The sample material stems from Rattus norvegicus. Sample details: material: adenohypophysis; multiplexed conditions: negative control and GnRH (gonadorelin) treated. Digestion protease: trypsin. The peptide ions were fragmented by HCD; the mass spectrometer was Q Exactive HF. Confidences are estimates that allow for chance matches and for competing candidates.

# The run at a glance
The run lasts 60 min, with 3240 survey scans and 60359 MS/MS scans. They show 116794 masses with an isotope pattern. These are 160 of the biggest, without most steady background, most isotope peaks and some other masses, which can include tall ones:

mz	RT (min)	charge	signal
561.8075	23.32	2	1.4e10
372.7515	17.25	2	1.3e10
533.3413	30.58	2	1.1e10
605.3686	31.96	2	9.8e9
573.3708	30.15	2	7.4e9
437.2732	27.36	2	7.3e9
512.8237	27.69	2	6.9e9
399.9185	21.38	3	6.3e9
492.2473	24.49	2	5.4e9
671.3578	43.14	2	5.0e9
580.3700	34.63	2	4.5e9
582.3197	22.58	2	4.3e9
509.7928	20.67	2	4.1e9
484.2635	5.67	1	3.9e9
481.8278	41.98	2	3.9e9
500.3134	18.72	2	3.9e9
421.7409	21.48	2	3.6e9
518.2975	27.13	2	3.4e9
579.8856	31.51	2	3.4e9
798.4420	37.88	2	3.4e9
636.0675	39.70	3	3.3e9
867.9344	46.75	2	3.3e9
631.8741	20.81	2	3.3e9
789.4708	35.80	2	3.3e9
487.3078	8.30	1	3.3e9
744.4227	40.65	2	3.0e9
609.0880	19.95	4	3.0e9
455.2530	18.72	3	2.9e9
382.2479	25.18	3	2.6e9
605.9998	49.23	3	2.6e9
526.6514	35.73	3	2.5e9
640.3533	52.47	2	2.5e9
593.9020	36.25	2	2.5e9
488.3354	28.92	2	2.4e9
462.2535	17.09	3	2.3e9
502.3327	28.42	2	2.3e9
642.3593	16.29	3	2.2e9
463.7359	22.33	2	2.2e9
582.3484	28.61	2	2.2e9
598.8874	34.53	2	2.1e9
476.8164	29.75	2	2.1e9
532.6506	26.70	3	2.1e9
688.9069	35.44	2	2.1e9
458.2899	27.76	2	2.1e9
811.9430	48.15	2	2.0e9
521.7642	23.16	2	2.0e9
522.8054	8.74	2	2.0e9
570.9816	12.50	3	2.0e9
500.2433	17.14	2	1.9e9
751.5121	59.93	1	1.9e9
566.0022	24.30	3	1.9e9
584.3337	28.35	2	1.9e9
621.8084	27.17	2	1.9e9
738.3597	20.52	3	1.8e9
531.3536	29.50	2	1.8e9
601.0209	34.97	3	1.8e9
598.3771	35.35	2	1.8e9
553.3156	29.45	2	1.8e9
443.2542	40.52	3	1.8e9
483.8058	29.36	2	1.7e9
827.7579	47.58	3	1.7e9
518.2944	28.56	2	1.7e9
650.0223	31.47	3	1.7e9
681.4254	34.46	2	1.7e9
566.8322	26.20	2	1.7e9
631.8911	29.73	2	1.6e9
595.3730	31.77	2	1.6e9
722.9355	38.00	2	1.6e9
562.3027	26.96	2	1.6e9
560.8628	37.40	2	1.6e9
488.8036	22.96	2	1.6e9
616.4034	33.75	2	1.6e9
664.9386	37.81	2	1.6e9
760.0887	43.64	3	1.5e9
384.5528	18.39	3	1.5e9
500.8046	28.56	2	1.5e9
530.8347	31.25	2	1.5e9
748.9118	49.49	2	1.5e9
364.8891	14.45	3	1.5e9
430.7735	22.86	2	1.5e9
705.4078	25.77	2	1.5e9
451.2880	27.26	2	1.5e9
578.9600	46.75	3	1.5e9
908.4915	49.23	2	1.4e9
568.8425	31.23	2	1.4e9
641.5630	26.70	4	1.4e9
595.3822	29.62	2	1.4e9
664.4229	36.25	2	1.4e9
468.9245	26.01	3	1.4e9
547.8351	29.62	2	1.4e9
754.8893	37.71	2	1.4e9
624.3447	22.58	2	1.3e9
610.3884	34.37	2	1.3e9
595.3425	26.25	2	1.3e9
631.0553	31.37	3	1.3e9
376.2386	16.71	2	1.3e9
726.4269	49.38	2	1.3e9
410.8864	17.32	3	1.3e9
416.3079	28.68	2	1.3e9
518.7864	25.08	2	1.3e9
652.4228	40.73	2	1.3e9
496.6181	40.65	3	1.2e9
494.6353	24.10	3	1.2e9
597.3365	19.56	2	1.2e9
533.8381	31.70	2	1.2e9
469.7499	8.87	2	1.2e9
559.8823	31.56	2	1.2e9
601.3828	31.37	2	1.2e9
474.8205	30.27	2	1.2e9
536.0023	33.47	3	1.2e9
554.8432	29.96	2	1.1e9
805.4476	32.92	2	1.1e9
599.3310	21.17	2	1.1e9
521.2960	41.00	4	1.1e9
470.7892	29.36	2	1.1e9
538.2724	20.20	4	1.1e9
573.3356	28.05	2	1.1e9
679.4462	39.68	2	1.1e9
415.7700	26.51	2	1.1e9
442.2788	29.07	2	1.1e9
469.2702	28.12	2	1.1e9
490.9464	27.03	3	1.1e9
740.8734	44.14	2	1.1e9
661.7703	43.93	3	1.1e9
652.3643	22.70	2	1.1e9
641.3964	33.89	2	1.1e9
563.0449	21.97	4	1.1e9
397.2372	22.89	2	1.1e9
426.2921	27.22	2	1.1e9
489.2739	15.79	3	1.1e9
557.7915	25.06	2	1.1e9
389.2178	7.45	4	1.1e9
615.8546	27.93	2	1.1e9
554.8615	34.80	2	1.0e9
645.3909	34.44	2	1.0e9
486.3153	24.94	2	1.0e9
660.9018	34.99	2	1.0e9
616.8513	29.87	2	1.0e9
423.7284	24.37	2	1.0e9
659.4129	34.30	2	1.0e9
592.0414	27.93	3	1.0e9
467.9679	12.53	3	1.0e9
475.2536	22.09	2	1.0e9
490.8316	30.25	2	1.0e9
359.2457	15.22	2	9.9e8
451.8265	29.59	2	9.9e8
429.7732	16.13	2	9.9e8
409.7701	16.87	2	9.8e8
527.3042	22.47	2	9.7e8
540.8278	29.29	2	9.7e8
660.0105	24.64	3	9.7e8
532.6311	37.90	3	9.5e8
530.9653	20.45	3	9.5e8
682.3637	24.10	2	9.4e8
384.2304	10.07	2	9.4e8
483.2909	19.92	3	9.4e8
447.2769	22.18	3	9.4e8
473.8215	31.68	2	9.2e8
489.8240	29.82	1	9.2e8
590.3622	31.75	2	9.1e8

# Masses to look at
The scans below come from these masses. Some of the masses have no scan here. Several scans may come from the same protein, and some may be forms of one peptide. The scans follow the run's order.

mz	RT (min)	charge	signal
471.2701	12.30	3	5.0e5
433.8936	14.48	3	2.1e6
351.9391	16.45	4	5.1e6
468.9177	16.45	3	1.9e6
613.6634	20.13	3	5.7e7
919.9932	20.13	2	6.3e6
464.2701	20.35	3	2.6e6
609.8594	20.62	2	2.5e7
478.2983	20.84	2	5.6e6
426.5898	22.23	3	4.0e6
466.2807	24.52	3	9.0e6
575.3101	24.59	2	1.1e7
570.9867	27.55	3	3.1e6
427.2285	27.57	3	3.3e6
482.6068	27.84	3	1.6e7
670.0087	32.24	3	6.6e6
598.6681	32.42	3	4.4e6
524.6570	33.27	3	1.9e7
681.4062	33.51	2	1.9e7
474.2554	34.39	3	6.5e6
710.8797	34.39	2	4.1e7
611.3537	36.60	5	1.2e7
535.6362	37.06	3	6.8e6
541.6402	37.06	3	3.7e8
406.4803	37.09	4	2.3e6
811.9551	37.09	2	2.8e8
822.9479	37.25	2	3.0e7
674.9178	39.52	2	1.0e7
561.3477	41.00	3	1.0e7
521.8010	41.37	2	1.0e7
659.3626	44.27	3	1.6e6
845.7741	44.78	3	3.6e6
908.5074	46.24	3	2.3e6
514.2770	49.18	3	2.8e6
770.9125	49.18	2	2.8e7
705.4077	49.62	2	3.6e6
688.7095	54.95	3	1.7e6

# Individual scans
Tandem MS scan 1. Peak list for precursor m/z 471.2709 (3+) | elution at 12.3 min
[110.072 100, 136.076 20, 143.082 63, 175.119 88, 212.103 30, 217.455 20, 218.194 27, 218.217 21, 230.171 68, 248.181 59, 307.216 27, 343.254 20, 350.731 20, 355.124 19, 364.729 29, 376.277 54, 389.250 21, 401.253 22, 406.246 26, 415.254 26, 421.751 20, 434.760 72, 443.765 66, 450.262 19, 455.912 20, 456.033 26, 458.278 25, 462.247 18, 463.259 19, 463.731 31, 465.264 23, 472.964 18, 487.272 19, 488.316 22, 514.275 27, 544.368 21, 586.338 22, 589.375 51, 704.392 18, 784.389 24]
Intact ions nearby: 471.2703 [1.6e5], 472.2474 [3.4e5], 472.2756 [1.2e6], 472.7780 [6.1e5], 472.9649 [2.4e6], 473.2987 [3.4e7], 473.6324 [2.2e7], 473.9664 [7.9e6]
Assigned peaks: none
Top hit: none found

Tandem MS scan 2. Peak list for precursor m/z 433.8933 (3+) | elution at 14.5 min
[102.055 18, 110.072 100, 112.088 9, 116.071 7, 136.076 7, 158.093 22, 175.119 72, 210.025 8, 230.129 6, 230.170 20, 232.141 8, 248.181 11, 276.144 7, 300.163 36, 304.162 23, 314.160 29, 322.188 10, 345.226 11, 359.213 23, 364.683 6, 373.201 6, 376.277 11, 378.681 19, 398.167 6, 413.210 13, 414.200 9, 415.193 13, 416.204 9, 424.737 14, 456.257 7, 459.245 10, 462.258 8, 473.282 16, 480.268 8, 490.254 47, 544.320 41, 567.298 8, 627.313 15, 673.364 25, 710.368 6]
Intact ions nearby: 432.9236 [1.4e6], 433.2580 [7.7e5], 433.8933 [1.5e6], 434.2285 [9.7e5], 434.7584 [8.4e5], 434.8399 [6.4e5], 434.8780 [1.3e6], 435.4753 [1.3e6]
Assigned peaks:
  175.12 y1
  232.14 y2
  345.23 y3
  473.28 y4
  544.32 y5
  673.36 y6
  359.21 b1
  490.25 b2
  627.31 b3
  314.16 b3++
  378.68 b4++
  414.20 b5++
  158.09 y1-NH3
  456.26 y4-NH3
  462.26 a2
  102.06 E immonium
  110.07 H immonium
  112.09 R-NH3 immonium
  230.17 whole tag
Top hit: (tmt)-EMHEAQLGR (secure)

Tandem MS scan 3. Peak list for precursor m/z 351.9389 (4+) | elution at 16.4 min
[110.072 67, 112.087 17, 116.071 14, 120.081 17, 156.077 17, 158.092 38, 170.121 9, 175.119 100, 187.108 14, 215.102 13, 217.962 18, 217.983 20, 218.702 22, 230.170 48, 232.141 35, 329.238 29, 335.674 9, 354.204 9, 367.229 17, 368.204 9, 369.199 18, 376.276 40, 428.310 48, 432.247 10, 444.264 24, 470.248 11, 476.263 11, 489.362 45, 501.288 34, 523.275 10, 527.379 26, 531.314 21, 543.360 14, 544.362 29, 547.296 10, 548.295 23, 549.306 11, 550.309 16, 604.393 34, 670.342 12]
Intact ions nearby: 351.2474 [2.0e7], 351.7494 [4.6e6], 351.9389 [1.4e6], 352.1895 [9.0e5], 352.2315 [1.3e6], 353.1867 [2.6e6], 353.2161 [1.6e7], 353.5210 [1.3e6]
Assigned peaks:
  175.12 y1
  232.14 y2
  369.20 y3
  523.28 y5
  670.34 y6
  335.67 y6++
  329.24 b1
  444.26 b2
  501.29 b3
  368.20 b5++
  470.25 b7++
  158.09 y1-NH3
  110.07 H immonium
  112.09 R-NH3 immonium
  120.08 F immonium
  230.17 whole tag
Top hit: (tmt)-VDGPHFGPHGR (secure)

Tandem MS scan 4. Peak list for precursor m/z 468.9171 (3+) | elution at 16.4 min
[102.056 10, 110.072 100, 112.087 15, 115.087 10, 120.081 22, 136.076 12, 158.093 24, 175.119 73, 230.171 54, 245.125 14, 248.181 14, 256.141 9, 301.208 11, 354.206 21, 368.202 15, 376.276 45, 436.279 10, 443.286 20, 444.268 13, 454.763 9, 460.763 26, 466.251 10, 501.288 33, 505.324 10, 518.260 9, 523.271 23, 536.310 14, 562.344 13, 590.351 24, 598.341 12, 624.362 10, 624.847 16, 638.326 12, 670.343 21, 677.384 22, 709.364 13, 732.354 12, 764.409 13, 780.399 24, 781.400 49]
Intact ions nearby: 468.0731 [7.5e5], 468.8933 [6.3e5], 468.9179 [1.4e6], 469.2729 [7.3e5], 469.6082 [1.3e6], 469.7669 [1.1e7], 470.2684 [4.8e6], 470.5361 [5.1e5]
Same neutral mass as scan 3, in a different charge state and at about the same time. Recurring here: scan 3's b2, b3, b5++, y1, y5 and y6.
Assigned peaks:
  175.12 y1
  466.25 y4
  523.27 y5
  670.34 y6
  444.27 b2
  501.29 b3
  598.34 b4
  368.20 b5++
  158.09 y1-NH3
  110.07 H immonium
  112.09 R-NH3 immonium
  120.08 F immonium
  230.17 whole tag
Top hit: (tmt)-VDGPHFGPHGR (secure)

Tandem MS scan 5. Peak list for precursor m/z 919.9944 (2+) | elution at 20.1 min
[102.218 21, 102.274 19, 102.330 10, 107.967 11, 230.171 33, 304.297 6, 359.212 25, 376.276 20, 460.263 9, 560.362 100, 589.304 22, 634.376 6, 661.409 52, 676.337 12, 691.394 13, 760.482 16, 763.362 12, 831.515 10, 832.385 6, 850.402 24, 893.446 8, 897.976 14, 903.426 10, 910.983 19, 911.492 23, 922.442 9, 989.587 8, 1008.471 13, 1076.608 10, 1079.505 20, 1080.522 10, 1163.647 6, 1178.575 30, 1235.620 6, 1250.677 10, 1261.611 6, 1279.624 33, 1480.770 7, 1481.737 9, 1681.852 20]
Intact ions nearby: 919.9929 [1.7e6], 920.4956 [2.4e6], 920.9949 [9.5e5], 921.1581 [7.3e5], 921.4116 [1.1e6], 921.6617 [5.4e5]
Assigned peaks:
  376.28 y1
  560.36 y3
  661.41 y4
  760.48 y5
  831.52 y6
  989.59 y8
  1076.61 y9
  1163.65 y10
  1250.68 y11
  1480.77 y13
  359.21 b1
  460.26 b2
  589.30 b3
  676.34 b4
  763.36 b5
  850.40 b6
  1008.47 b8
  1079.51 b9
  1178.58 b10
  1279.62 b11
  832.39 b6-H2O
  903.43 b7-H2O
  1261.61 b11-H2O
  910.98 precursor-H2O++
  230.17 whole tag
  911.49 precursor-H2O++ isotope
Top hit: (tmt)-ETESSSASAVTPSK(tmt) (secure)

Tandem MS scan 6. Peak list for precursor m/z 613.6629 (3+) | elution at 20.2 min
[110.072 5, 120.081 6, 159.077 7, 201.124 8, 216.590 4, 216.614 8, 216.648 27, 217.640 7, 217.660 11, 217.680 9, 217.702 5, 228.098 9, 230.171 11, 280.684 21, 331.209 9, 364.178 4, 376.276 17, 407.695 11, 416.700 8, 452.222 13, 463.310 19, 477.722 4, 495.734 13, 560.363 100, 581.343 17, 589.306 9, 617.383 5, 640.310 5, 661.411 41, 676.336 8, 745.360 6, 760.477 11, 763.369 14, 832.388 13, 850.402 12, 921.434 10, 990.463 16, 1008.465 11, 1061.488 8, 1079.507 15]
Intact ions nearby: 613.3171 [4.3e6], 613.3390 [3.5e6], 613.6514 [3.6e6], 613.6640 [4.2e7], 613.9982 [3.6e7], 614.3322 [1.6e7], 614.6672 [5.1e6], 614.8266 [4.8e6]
The same neutral mass as scan 5, in a different charge state and at about the same time. The peaks in common include that scan's b5, b6, b8, b9, y1, y3, y4 and y5.
Assigned peaks:
  376.28 y1
  463.31 y2
  560.36 y3
  280.68 y3++
  661.41 y4
  331.21 y4++
  760.48 y5
  589.31 b3
  676.34 b4
  763.37 b5
  850.40 b6
  921.43 b7
  1008.47 b8
  1079.51 b9
  745.36 b5-H2O
  832.39 b6-H2O
  990.46 b8-H2O
  1061.49 b9-H2O
  159.08 internal SA
  201.12 internal VT
  230.17 whole tag
Top hit: (tmt)-ETESSSASAVTPSK(tmt) (secure)

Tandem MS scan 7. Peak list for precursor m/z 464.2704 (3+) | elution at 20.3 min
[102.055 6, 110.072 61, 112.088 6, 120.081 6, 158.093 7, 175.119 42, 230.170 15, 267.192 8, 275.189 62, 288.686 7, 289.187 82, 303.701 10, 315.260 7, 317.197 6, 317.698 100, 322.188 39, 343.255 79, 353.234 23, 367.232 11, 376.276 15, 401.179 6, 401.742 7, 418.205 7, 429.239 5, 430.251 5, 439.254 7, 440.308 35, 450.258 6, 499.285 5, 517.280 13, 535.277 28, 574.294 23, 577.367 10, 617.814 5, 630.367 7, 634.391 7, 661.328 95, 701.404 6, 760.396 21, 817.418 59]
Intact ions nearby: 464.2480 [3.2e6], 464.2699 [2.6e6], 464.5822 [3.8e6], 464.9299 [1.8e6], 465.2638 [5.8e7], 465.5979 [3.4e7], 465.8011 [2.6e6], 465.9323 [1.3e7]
Assigned peaks:
  376.28 y1
  517.28 b3
  630.37 b4
  701.40 b5
  102.06 E immonium
  230.17 whole tag
Top hit: (tmt)-ETGIAANEK(tmt) (uncertain)

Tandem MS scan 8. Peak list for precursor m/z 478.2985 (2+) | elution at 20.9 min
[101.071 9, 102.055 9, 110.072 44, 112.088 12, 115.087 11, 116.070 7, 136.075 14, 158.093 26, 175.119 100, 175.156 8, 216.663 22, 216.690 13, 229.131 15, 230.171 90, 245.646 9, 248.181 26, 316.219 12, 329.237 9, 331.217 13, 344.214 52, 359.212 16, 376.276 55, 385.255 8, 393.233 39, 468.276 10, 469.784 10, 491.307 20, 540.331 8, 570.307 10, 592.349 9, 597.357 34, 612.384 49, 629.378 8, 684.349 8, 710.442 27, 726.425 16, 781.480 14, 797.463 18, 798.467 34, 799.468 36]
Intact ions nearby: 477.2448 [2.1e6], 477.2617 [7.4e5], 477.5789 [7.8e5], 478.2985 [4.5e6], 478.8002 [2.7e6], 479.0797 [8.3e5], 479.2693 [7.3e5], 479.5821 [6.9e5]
Assigned peaks:
  175.12 y1
  612.38 y6
  344.21 b1
  540.33 b3
  597.36 b4
  710.44 b5
  781.48 b6
  158.09 y1-NH3
  229.13 y2-NH3
  316.22 a1
  469.78 precursor-NH3++
  112.09 R-NH3 immonium
  230.17 whole tag
Top hit: (tmt)-NPVGLAR (secure)

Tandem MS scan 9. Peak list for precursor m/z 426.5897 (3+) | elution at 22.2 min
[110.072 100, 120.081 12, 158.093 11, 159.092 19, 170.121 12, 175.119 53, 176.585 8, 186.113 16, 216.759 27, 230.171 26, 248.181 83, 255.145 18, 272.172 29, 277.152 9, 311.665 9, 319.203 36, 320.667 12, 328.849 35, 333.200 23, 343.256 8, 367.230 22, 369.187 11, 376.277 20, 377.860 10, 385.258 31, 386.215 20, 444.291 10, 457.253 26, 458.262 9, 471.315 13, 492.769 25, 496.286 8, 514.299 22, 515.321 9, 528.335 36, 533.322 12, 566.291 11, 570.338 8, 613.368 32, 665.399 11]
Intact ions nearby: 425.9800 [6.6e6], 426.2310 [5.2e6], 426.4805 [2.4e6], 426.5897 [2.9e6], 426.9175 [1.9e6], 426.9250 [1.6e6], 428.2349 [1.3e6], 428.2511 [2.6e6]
Assigned peaks:
  175.12 y1
  385.26 y3
  514.30 y4
  613.37 y5
  343.26 b1
  471.32 b2
  528.34 b3
  665.40 b4
  333.20 b4++
  158.09 y1-NH3
  496.29 y4-H2O
  110.07 H immonium
  230.17 whole tag
Top hit: (tmt)-LQGHVEPLR (probable)

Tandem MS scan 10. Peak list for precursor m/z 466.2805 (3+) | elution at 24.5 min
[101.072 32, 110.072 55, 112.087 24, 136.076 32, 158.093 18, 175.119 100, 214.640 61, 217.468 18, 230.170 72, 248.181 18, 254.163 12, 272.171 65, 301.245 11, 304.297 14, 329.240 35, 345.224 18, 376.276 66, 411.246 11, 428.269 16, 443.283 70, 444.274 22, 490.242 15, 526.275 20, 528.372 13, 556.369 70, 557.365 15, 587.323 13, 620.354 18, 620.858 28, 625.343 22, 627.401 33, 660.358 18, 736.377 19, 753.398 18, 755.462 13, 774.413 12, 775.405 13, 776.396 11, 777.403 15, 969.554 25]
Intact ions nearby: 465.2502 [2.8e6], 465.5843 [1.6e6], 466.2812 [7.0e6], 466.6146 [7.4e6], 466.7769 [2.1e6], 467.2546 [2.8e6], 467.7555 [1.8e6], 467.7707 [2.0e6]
Assigned peaks:
  175.12 y1
  272.17 y2
  428.27 y3
  214.64 y3++
  329.24 b1
  443.28 b2
  556.37 b3
  627.40 b4
  755.46 b5
  969.55 b7
  158.09 y1-NH3
  254.16 y2-H2O
  411.25 y3-NH3
  526.28 y4-NH3
  625.34 y5-NH3
  753.40 y6-NH3
  301.25 a1
  528.37 a3
  101.07 Q immonium
  112.09 R-NH3 immonium
  230.17 whole tag
Top hit: (tmt)-VNLAQVDRPR (secure)

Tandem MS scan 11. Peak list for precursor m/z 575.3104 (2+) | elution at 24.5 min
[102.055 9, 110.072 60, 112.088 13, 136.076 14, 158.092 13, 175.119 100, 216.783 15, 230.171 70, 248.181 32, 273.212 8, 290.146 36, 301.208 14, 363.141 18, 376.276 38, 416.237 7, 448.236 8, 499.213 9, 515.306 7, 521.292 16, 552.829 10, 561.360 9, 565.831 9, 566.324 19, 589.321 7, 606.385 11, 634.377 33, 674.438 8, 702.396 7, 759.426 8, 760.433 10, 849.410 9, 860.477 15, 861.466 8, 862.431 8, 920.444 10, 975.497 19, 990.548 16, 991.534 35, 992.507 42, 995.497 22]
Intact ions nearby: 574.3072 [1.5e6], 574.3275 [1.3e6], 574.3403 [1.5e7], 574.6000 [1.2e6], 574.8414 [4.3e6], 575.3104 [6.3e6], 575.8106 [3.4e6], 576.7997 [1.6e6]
Assigned peaks:
  175.12 y1
  290.15 y2
  849.41 y7
  301.21 b1
  521.29 b3
  634.38 b4
  860.48 b6
  975.50 b7
  158.09 y1-NH3
  499.21 y4-NH3
  273.21 a1
  606.39 a4
  102.06 E immonium
  112.09 R-NH3 immonium
  136.08 Y immonium
  230.17 whole tag
Top hit: (tmt)-AYGLPEDR (secure)

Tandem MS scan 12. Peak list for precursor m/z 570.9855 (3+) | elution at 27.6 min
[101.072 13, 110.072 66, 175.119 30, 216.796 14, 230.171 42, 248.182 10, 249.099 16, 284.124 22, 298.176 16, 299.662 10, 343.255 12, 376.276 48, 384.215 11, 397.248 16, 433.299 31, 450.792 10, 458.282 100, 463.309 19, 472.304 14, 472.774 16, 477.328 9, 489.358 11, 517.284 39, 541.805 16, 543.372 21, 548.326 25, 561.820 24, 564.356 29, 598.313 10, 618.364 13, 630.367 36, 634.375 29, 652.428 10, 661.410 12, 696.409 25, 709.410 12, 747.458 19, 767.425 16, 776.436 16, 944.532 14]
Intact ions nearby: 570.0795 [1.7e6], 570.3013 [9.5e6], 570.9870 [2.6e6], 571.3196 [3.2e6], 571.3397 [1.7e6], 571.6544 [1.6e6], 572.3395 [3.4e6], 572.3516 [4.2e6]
Assigned peaks:
  376.28 y1
  433.30 y2
  548.33 y3
  661.41 y4
  776.44 y5
  944.53 y7
  472.77 y7++
  517.28 b3
  630.37 b4
  767.43 b5
  384.22 b5++
  284.12 internal PAD
  110.07 H immonium
  230.17 whole tag
Top hit: (tmt)-ATDLHPADIN(deam)GK(tmt) (secure)

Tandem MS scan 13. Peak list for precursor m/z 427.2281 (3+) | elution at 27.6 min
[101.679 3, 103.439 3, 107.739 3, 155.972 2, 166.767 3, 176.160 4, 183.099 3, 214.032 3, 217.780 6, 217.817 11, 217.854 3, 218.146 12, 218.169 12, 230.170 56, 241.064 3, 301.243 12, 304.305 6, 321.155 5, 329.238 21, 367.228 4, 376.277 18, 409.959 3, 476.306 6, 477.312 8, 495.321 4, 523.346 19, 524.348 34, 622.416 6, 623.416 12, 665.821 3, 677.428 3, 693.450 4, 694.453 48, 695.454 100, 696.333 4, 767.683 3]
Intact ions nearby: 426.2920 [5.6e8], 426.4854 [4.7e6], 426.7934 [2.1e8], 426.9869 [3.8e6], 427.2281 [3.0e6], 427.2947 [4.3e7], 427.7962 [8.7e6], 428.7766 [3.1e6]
Assigned peaks: none
Top hit: no peptide assigned

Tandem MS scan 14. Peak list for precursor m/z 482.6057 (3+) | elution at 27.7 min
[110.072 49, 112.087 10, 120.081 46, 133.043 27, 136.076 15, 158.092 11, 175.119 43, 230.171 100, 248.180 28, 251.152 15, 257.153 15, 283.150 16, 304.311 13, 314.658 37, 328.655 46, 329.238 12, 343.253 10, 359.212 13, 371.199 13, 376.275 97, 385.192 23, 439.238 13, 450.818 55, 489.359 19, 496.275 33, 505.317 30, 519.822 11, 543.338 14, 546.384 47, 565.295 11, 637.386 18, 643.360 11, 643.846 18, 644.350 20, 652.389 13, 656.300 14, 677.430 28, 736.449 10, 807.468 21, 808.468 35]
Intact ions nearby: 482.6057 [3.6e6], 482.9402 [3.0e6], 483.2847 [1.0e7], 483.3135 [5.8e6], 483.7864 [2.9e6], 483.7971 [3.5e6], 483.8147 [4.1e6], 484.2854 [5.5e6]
Assigned peaks:
  376.28 y1
  489.36 y2
  546.38 y3
  677.43 y4
  359.21 b1
  496.28 b2
  656.30 b3
  328.66 b3++
  385.19 b4++
  110.07 H immonium
  133.04 C(cam) immonium
  230.17 whole tag
Top hit: (tmt)-EHC(cam)LMGIK(tmt) (secure)

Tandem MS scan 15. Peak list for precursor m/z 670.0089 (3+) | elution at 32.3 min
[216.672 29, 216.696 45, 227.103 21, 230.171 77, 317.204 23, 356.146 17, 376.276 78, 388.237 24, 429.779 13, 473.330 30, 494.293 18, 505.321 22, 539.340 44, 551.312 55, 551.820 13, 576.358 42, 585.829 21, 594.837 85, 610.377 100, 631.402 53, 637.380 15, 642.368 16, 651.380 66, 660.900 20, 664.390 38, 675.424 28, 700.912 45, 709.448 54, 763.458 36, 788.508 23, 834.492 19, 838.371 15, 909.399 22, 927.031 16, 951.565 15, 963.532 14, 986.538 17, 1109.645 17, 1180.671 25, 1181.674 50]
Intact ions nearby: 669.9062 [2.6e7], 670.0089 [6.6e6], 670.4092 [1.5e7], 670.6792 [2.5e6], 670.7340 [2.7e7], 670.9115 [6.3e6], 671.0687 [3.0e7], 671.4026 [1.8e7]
Assigned peaks:
  376.28 y1
  631.40 y4
  986.54 y7
  585.83 y9++
  838.37 b6
  909.40 b7
  230.17 whole tag
Top hit: (tmt)-M(ox)MGSADALPEEPSAK(tmt) (outside chance); else (tmt)-MM(ox)GSADALPEEPSAK(tmt) (outside chance)

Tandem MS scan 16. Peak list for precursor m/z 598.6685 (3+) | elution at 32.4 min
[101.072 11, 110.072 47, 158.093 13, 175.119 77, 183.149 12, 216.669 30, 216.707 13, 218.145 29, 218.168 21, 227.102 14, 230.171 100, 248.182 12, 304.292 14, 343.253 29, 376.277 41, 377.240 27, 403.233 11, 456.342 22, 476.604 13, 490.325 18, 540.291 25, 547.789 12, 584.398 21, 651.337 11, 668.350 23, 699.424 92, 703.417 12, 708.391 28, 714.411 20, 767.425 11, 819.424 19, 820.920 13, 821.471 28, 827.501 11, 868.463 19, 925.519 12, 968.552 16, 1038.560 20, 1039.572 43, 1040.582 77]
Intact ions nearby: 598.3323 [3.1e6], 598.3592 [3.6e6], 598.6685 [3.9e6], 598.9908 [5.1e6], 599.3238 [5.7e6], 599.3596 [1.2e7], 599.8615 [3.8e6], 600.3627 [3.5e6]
Assigned peaks:
  175.12 y1
  403.23 y3
  540.29 y4
  668.35 y5
  767.43 y6
  868.46 y7
  547.79 y9++
  343.25 b1
  456.34 b2
  584.40 b3
  699.42 b4
  925.52 b6
  158.09 y1-NH3
  101.07 Q immonium
  110.07 H immonium
  230.17 whole tag
Top hit: (tmt)-LIQDPETVQHLDR isolated at M+1 (secure)

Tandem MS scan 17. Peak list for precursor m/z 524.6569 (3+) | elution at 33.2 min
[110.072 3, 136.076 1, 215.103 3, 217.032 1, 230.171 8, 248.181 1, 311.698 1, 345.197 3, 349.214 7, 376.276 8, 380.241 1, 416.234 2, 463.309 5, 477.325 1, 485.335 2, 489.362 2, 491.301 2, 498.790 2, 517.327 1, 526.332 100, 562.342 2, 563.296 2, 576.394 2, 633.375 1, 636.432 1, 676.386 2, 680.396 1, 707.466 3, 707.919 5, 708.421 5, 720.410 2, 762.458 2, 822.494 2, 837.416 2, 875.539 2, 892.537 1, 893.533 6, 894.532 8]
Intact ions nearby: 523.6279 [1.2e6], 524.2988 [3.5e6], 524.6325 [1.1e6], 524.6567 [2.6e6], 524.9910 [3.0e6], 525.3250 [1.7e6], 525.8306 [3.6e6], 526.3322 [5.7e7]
Assigned peaks:
  376.28 y1
  463.31 y2
  576.39 y3
  762.46 y5
  875.54 y6
  485.34 b2
  349.21 b4++
  498.79 b7++
  680.40 b4-NH3
  230.17 whole tag
Top hit: (tmt)-VRPDLGELSK(tmt) (secure)

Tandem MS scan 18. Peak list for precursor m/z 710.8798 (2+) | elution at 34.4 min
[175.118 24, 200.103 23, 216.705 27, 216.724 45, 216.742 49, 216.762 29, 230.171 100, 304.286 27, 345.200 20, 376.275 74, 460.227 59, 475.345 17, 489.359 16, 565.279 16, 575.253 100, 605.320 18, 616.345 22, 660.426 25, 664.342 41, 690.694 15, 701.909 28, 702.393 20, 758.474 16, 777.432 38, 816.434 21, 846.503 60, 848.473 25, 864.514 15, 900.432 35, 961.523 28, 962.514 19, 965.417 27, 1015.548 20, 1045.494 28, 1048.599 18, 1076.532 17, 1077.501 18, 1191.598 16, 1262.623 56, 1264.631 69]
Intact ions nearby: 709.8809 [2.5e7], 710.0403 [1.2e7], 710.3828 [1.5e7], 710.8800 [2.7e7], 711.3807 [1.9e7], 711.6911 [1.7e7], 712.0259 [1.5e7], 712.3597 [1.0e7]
Assigned peaks:
  376.28 y1
  489.36 y2
  660.43 y4
  846.50 y5
  961.52 y6
  345.20 b1
  460.23 b2
  575.25 b3
  1045.49 b7
  230.17 whole tag
Top hit: (tmt)-DDDWGNIK(tmt) (secure)

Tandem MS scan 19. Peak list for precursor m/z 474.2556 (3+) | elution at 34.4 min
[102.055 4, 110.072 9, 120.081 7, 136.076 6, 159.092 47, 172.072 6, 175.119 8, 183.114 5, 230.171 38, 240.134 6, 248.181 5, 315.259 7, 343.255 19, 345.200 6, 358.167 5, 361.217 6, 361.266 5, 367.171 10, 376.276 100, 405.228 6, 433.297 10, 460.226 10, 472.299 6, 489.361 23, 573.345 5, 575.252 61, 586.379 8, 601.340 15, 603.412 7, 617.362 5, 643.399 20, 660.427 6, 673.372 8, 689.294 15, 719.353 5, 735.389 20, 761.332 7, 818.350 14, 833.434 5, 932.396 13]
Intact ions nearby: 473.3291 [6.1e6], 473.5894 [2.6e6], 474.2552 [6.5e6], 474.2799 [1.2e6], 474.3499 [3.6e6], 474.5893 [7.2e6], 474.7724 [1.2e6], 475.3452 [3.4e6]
Same neutral mass as scan 18, at another charge and at about the same time. Shared peaks include scan 18's b1, b2, b3, y1, y2 and y4.
Assigned peaks:
  376.28 y1
  489.36 y2
  660.43 y4
  345.20 b1
  460.23 b2
  575.25 b3
  761.33 b4
  818.35 b5
  932.40 b6
  586.38 y3-NH3
  643.40 y4-NH3
  172.07 internal GN
  159.09 W immonium
  230.17 whole tag
Top hit: (tmt)-DDDWGNIK(tmt) (secure)

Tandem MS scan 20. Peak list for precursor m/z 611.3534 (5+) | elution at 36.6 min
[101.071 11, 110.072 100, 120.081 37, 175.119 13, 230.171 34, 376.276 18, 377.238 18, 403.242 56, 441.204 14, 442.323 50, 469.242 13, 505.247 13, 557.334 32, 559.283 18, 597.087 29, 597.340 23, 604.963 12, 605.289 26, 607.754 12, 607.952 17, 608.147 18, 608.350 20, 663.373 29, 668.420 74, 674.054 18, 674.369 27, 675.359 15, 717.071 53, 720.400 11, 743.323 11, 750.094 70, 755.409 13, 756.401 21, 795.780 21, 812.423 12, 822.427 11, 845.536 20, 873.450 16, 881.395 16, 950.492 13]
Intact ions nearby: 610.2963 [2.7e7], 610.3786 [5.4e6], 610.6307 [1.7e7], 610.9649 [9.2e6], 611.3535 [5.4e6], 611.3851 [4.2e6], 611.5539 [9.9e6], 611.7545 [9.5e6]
Assigned peaks:
  175.12 y1
  756.40 y7
  557.33 y8++
  663.37 y10++
  720.40 y11++
  674.05 y16+++
  717.07 y17+++
  750.09 y18+++
  795.78 y19+++
  442.32 b2
  668.42 b4
  403.24 b5++
  607.75 precursor-H2O^5
  607.95 precursor-NH3^5
  101.07 Q immonium
  110.07 H immonium
  230.17 whole tag
Top hit: (tmt)-LVPEHVETRPLLNPDK(tmt)PGIEQGR (probable)

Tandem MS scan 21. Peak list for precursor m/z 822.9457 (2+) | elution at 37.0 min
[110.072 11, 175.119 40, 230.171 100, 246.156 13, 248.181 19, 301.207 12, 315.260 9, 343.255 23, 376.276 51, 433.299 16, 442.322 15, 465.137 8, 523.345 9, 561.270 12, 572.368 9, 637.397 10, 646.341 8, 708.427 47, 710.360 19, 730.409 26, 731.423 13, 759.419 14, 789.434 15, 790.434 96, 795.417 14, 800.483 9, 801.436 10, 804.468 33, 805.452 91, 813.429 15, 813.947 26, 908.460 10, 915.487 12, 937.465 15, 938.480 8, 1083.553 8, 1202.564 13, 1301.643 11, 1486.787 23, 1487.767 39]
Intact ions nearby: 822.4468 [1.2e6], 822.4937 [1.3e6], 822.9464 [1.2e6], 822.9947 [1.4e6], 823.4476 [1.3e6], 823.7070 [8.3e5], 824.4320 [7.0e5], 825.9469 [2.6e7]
Assigned peaks:
  376.28 y1
  523.35 y2
  708.43 y4
  301.21 b1
  572.37 b4
  937.47 b7
  813.95 precursor-H2O++
  230.17 whole tag
Top hit: (tmt)-ATAVMPDGQFK(tmt), carrying a sodium ion in place of a proton (+21.982 Da) at an undetermined site (probable)

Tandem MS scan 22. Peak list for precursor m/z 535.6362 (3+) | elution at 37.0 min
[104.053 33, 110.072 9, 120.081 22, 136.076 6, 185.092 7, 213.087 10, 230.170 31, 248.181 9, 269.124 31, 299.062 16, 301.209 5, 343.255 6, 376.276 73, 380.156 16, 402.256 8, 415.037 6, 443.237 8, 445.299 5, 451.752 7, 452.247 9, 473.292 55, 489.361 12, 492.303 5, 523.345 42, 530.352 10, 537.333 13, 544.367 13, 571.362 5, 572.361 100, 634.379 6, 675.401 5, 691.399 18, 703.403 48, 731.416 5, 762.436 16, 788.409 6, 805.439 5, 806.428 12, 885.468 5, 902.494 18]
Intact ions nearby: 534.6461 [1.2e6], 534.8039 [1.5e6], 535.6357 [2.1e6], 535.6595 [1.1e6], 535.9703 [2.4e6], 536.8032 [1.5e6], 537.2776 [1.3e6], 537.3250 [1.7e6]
Against scan 21, the neutral mass is about 39.99 Da lighter. The peaks in common include that scan's b1, b4, y1 and y2.
Assigned peaks:
  376.28 y1
  523.35 y2
  805.44 y5
  902.49 y6
  451.75 y6++
  301.21 b1
  402.26 b2
  473.29 b3
  572.36 b4
  703.40 b5
  634.38 y3-NH3
  691.40 y4-NH3
  788.41 y5-NH3
  885.47 y6-NH3
  443.24 y6-NH3++
  445.30 a3
  544.37 a4
  380.16 internal PD(-h2o)GQ
  104.05 M immonium
  120.08 F immonium
  230.17 whole tag
Top hit: (tmt)-ATAVMPD(-h2o)GQFK(tmt) (probable)

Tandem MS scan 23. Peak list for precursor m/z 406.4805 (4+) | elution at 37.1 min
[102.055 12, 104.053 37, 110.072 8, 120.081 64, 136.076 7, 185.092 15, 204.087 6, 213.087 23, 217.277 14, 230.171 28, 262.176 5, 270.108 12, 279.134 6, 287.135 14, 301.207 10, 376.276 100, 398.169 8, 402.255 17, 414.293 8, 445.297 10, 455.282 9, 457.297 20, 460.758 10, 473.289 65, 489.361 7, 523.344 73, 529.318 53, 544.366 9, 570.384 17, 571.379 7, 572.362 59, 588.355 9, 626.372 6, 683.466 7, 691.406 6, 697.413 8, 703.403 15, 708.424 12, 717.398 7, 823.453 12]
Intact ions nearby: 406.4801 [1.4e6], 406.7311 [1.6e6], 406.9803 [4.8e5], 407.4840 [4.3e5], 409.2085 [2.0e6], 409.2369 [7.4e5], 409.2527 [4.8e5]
Compared with scan 22, this peptide measures about 18.01 Da heavier. The peaks in common include that scan's b1, b2, b3, b4, b5, y1 and y2. Moved by the same mass, divided by the ion's charge: scan 22's y5 to 823.45, y6++ to 460.76.
Assigned peaks:
  376.28 y1
  523.34 y2
  262.18 y2++
  708.42 y4
  823.45 y5
  460.76 y6++
  301.21 b1
  402.26 b2
  473.29 b3
  572.36 b4
  703.40 b5
  455.28 b3-H2O
  445.30 a3
  544.37 a4
  185.09 internal PD-CO
  213.09 internal PD
  270.11 internal PDG
  398.17 internal PDGQ
  104.05 M immonium
  120.08 F immonium
  230.17 whole tag
Top hit: (tmt)-ATAVMPDGQFK(tmt) (secure)

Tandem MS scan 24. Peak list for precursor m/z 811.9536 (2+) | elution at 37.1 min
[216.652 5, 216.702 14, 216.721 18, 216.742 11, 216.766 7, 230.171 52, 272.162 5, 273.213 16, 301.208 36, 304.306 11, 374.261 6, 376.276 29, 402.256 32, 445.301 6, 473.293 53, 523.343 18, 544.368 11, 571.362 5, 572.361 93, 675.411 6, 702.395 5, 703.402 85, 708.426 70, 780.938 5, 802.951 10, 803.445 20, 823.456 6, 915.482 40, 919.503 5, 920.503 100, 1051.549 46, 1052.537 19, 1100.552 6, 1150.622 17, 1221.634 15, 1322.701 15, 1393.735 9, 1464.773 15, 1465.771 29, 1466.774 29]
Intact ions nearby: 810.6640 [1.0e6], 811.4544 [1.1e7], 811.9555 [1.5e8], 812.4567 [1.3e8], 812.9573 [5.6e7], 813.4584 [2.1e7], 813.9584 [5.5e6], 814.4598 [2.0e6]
The same neutral mass as scan 23, in a different charge state and at about the same time. Shared peaks include that scan's b2, b3, b4, b5, y1, y2, y4 and y5.
Assigned peaks:
  376.28 y1
  523.34 y2
  708.43 y4
  823.46 y5
  920.50 y6
  1051.55 y7
  1150.62 y8
  1322.70 y10
  301.21 b1
  402.26 b2
  473.29 b3
  572.36 b4
  703.40 b5
  915.48 b7
  1100.55 b9
  273.21 a1
  374.26 a2
  445.30 a3
  544.37 a4
  675.41 a5
  802.95 precursor-H2O++
  803.45 precursor-NH3++
  272.16 internal TAV
  230.17 whole tag
Top hit: (tmt)-ATAVMPDGQFK(tmt) (secure)

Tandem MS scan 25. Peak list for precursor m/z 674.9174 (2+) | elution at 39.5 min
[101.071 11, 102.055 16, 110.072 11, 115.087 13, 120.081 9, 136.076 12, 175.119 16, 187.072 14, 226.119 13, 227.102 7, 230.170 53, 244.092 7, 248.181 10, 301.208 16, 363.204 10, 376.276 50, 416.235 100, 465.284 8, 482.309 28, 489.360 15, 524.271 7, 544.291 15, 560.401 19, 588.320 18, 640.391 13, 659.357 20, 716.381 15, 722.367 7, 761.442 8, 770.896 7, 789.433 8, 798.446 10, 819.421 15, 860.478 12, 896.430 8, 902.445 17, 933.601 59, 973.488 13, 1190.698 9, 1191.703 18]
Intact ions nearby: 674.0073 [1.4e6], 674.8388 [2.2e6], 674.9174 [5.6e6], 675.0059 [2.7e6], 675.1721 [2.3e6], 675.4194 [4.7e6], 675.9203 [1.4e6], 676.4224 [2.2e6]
Assigned peaks:
  376.28 y1
  489.36 y2
  560.40 y3
  933.60 y6
  301.21 b1
  416.24 b2
  789.43 b5
  860.48 b6
  761.44 a5
  136.08 Y immonium
  230.17 whole tag
Top hit: (tmt)-ADPYIAIK(tmt) (secure)

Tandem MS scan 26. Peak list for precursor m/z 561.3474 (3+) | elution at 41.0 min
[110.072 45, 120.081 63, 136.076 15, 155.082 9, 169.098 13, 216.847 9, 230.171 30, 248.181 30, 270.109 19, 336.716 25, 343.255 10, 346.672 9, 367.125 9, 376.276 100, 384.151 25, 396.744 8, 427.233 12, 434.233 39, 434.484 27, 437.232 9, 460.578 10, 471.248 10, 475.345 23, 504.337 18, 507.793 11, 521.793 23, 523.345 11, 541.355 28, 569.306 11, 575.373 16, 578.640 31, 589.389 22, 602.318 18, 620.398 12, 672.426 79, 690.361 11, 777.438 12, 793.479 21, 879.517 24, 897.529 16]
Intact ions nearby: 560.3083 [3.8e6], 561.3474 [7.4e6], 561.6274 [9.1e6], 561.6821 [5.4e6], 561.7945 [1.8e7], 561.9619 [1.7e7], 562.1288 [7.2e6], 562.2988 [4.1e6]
Assigned peaks:
  376.28 y1
  504.34 y2
  575.37 y3
  672.43 y4
  336.72 y4++
  343.26 b1
  541.36 b3
  897.53 b7
  523.35 b3-H2O
  620.40 b4-H2O
  879.52 b7-H2O
  230.17 whole tag
Top hit: (tmt)-LPTPTASLPAQK(tmt) (secure)

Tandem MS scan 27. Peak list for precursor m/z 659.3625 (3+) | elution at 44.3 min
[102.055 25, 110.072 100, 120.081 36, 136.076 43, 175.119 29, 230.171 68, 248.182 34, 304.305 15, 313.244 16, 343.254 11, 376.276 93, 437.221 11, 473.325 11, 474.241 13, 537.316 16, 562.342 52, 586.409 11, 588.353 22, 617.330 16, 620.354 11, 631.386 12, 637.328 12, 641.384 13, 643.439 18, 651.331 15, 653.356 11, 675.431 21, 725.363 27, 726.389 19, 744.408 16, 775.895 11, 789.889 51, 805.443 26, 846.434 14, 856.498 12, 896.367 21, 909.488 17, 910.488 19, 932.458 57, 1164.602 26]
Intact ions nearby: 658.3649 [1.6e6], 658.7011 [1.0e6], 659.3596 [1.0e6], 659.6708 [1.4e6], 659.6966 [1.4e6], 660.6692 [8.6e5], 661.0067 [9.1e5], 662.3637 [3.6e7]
Assigned peaks:
  376.28 y1
  562.34 y3
  675.43 y4
  343.25 b1
  620.35 b3
  805.44 b5
  1164.60 b8
  651.33 b9++
  910.49 y6-NH3
  653.36 precursor-H2O+++
  110.07 H immonium
  136.08 Y immonium
  230.17 whole tag
Top hit: (tmt)-LYNANIMDHIADK(tmt) (secure)

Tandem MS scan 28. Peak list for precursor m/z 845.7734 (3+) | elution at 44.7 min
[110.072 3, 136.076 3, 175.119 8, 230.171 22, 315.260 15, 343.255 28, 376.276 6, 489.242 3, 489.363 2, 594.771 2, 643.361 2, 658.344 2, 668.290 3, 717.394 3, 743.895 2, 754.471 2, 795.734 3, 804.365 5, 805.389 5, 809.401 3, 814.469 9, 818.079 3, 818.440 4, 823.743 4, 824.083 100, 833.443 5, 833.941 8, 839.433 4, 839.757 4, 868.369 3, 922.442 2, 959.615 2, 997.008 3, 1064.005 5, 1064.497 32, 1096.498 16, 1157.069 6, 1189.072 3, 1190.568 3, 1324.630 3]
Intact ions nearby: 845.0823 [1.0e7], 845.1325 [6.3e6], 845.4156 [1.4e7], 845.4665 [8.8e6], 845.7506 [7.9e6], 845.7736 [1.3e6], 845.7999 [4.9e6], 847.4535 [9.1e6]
Assigned peaks:
  376.28 y1
  643.36 b4
  658.34 y10-NH3++
  839.76 precursor-H2O+++
  230.17 whole tag
Top hit: (tmt)-NIADLM(ox)TQAGVEELDAENK(tmt) (uncertain)

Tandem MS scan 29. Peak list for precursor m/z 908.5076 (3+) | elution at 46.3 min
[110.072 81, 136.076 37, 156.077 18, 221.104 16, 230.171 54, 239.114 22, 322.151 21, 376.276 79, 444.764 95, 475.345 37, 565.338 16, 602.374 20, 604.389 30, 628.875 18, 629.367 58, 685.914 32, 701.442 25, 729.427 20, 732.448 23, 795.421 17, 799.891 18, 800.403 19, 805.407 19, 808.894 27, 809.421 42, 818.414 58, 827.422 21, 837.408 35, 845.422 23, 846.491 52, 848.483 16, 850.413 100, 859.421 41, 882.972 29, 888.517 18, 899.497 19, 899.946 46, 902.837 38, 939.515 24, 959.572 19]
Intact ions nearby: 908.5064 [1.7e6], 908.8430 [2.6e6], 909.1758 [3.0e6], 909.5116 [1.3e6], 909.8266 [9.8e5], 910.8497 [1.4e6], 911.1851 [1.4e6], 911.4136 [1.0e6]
Assigned peaks:
  376.28 y1
  475.35 y2
  604.39 y3
  732.45 y4
  846.49 y5
  959.57 y6
  888.52 b4
  444.76 b4++
  565.34 b6++
  629.37 b7++
  685.91 b8++
  729.43 b9++
  882.97 b11++
  939.52 b12++
  902.84 precursor-NH3+++
  230.17 whole tag
Top hit: (tmt)-GK(tmt)EN(deam)QLQLSC(cam)FINQEVK(tmt) (secure)

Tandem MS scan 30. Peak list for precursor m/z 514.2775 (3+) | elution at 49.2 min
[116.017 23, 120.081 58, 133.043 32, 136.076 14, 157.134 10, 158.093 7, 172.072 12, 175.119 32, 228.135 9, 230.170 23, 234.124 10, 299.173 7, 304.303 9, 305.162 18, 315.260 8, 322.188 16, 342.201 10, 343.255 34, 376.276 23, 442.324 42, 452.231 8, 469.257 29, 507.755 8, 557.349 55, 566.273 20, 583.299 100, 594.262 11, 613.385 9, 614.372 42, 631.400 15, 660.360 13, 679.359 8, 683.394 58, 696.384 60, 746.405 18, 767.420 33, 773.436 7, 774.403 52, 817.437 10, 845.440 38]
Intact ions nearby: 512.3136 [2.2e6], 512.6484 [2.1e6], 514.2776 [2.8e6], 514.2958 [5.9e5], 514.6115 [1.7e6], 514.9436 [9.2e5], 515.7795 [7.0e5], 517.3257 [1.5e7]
Assigned peaks:
  175.12 y1
  322.19 y2
  469.26 y3
  583.30 y4
  696.38 y5
  767.42 y6
  343.26 b1
  442.32 b2
  557.35 b3
  614.37 b4
  774.40 b5
  845.44 b6
  158.09 y1-NH3
  305.16 y2-NH3
  452.23 y3-NH3
  566.27 y4-NH3
  679.36 y5-NH3
  315.26 a1
  746.41 a5
  228.14 internal LN
  299.17 internal ALN
  120.08 F immonium
  133.04 C(cam) immonium
  230.17 whole tag
Top hit: (tmt)-LVN(deam)GC(cam)ALNFFR (secure)

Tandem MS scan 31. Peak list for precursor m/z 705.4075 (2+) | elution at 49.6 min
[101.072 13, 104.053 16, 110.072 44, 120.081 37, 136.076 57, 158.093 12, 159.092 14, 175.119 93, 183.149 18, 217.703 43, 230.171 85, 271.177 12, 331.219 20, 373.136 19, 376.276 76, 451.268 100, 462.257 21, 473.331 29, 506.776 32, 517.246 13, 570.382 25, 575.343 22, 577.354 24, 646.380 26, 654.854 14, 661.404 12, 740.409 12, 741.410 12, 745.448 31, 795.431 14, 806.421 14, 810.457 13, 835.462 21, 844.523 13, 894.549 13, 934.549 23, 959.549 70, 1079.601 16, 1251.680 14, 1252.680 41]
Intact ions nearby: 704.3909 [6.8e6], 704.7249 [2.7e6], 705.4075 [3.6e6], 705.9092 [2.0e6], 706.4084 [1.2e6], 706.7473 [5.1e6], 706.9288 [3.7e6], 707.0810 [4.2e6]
Assigned peaks:
  175.12 y1
  451.27 y3
  835.46 y7
  1079.60 y9
  331.22 b1
  462.26 b2
  575.34 b3
  646.38 b4
  745.45 b5
  844.52 b6
  959.55 b7
  158.09 y1-NH3
  271.18 y2-NH3
  104.05 M immonium
  136.08 Y immonium
  230.17 whole tag
Top hit: (tmt)-TMLAVVDYLR (secure)

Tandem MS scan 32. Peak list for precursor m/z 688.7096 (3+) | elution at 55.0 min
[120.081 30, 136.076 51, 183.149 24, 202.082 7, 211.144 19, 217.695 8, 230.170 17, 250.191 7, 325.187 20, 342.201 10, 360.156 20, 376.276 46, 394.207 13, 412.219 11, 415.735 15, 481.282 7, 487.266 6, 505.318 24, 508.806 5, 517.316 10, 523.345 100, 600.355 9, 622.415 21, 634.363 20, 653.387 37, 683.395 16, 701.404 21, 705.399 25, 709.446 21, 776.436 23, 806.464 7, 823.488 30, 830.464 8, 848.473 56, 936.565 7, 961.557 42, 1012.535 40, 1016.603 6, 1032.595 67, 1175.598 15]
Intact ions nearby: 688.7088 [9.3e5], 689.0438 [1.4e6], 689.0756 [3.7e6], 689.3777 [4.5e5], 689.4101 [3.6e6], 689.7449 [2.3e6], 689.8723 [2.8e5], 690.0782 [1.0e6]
Assigned peaks:
  376.28 y1
  505.32 y2
  634.36 y3
  705.40 y4
  776.44 y5
  653.39 b3
  1012.54 b6
  1175.60 b7
  360.16 internal PFD
  120.08 F immonium
  136.08 Y immonium
  230.17 whole tag
Top hit: (tmt)-YLFPFDYLAAEEK(tmt) (secure)
Probably mixed in: (tmt)-EQLTFLAPLNSVFK(tmt) (3+, m/z 689.08): y2 523.35, b3 600.36, y3 622.42, b4 701.40, y4 709.45, y5 823.49, b5 848.47, b6 961.56, b7 1032.60

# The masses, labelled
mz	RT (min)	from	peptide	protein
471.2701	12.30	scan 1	unassigned	-
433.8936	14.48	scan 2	(tmt)-EMHEAQLGR	Trim41
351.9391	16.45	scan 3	(tmt)-VDGPHFGPHGR	Otof
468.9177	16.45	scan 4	(tmt)-VDGPHFGPHGR	Otof
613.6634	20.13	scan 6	(tmt)-ETESSSASAVTPSK(tmt)	Usp14
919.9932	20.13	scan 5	(tmt)-ETESSSASAVTPSK(tmt)	Usp14
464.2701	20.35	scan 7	(tmt)-ETGIAANEK(tmt) (uncertain)	Mettl14, if the peptide is right
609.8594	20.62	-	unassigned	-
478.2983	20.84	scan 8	(tmt)-NPVGLAR	Otof
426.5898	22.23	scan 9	(tmt)-LQGHVEPLR	Trim41
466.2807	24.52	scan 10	(tmt)-VNLAQVDRPR	Otof
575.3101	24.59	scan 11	(tmt)-AYGLPEDR	Atm
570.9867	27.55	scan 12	(tmt)-ATDLHPADIN(deam)GK(tmt)	Otof
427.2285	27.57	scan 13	unassigned	-
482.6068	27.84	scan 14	(tmt)-EHC(cam)LMGIK(tmt)	Mettl14
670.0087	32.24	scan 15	(tmt)-M(ox)MGSADALPEEPSAK(tmt) (only a guess)	Usp14, if the peptide is right
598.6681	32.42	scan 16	(tmt)-LIQDPETVQHLDR isolated at M+1	Atm
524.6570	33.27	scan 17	(tmt)-VRPDLGELSK(tmt)	Ndufa8
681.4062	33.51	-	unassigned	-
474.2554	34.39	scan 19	(tmt)-DDDWGNIK(tmt)	Usp14
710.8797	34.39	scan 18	(tmt)-DDDWGNIK(tmt)	Usp14
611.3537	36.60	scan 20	(tmt)-LVPEHVETRPLLNPDK(tmt)PGIEQGR	Otof
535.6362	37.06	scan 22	(tmt)-ATAVMPD(-h2o)GQFK(tmt)	Prdx1
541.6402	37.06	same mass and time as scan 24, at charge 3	(tmt)-ATAVMPDGQFK(tmt)	Prdx1
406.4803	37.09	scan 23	(tmt)-ATAVMPDGQFK(tmt)	Prdx1
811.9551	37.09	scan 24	(tmt)-ATAVMPDGQFK(tmt)	Prdx1
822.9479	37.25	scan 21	(tmt)-ATAVMPDGQFK(tmt) with a sodium ion in place of a proton (+21.982 Da) (unlocalised)	Prdx1
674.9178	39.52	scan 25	(tmt)-ADPYIAIK(tmt)	Otof
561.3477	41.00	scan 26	(tmt)-LPTPTASLPAQK(tmt)	Wac
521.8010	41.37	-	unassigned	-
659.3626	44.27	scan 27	(tmt)-LYNANIMDHIADK(tmt)	Otof
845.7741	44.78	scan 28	(tmt)-NIADLM(ox)TQAGVEELDAENK(tmt) (uncertain)	Hsbp1, if the peptide is right
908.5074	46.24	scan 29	(tmt)-GK(tmt)EN(deam)QLQLSC(cam)FINQEVK(tmt)	Usp14
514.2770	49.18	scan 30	(tmt)-LVN(deam)GC(cam)ALNFFR	Ndufa8
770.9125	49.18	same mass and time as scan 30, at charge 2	(tmt)-LVN(deam)GC(cam)ALNFFR	Ndufa8
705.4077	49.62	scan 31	(tmt)-TMLAVVDYLR	Atm
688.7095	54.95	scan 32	(tmt)-YLFPFDYLAAEEK(tmt)	Otof

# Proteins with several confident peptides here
- Scans 2 and 9: 2 peptides of Tripartite motif-containing 41 (Trim41, F1LMK2). These scans cover residues 272-280 and 335-343 of its 628 residues.
- Scans 3, 4, 8, 10, 12, 20, 25, 27 and 32: 8 peptides of Otoferlin (Otof, Q9ERC5). These scans cover residues 740-752, 1163-1172, 1497-1516, 1621-1631, 1677-1699, 1789-1801 and 1918-1924 of its 1993 residues.
- Scans 5, 6, 18, 19 and 29: 3 peptides of Ubiquitin carboxyl-terminal hydrolase (Usp14, Q5U2N2). These scans cover residues 55-62, 225-238 and 268-284 of its 493 residues. Scan 15 may belong here too.
- Scans 11, 16 and 31: 3 peptides of Serine-protein kinase ATM (Atm, A0ABK0LQX5). These scans cover residues 33-45, 1740-1747 and 1949-1958 of its 3096 residues.
- Scans 17 and 30: 2 peptides of NADH dehydrogenase [ubiquinone] 1 alpha subcomplex subunit 8 (Ndufa8, F7EXQ7). These scans cover residues 113-123 and 169-178 of its 223 residues.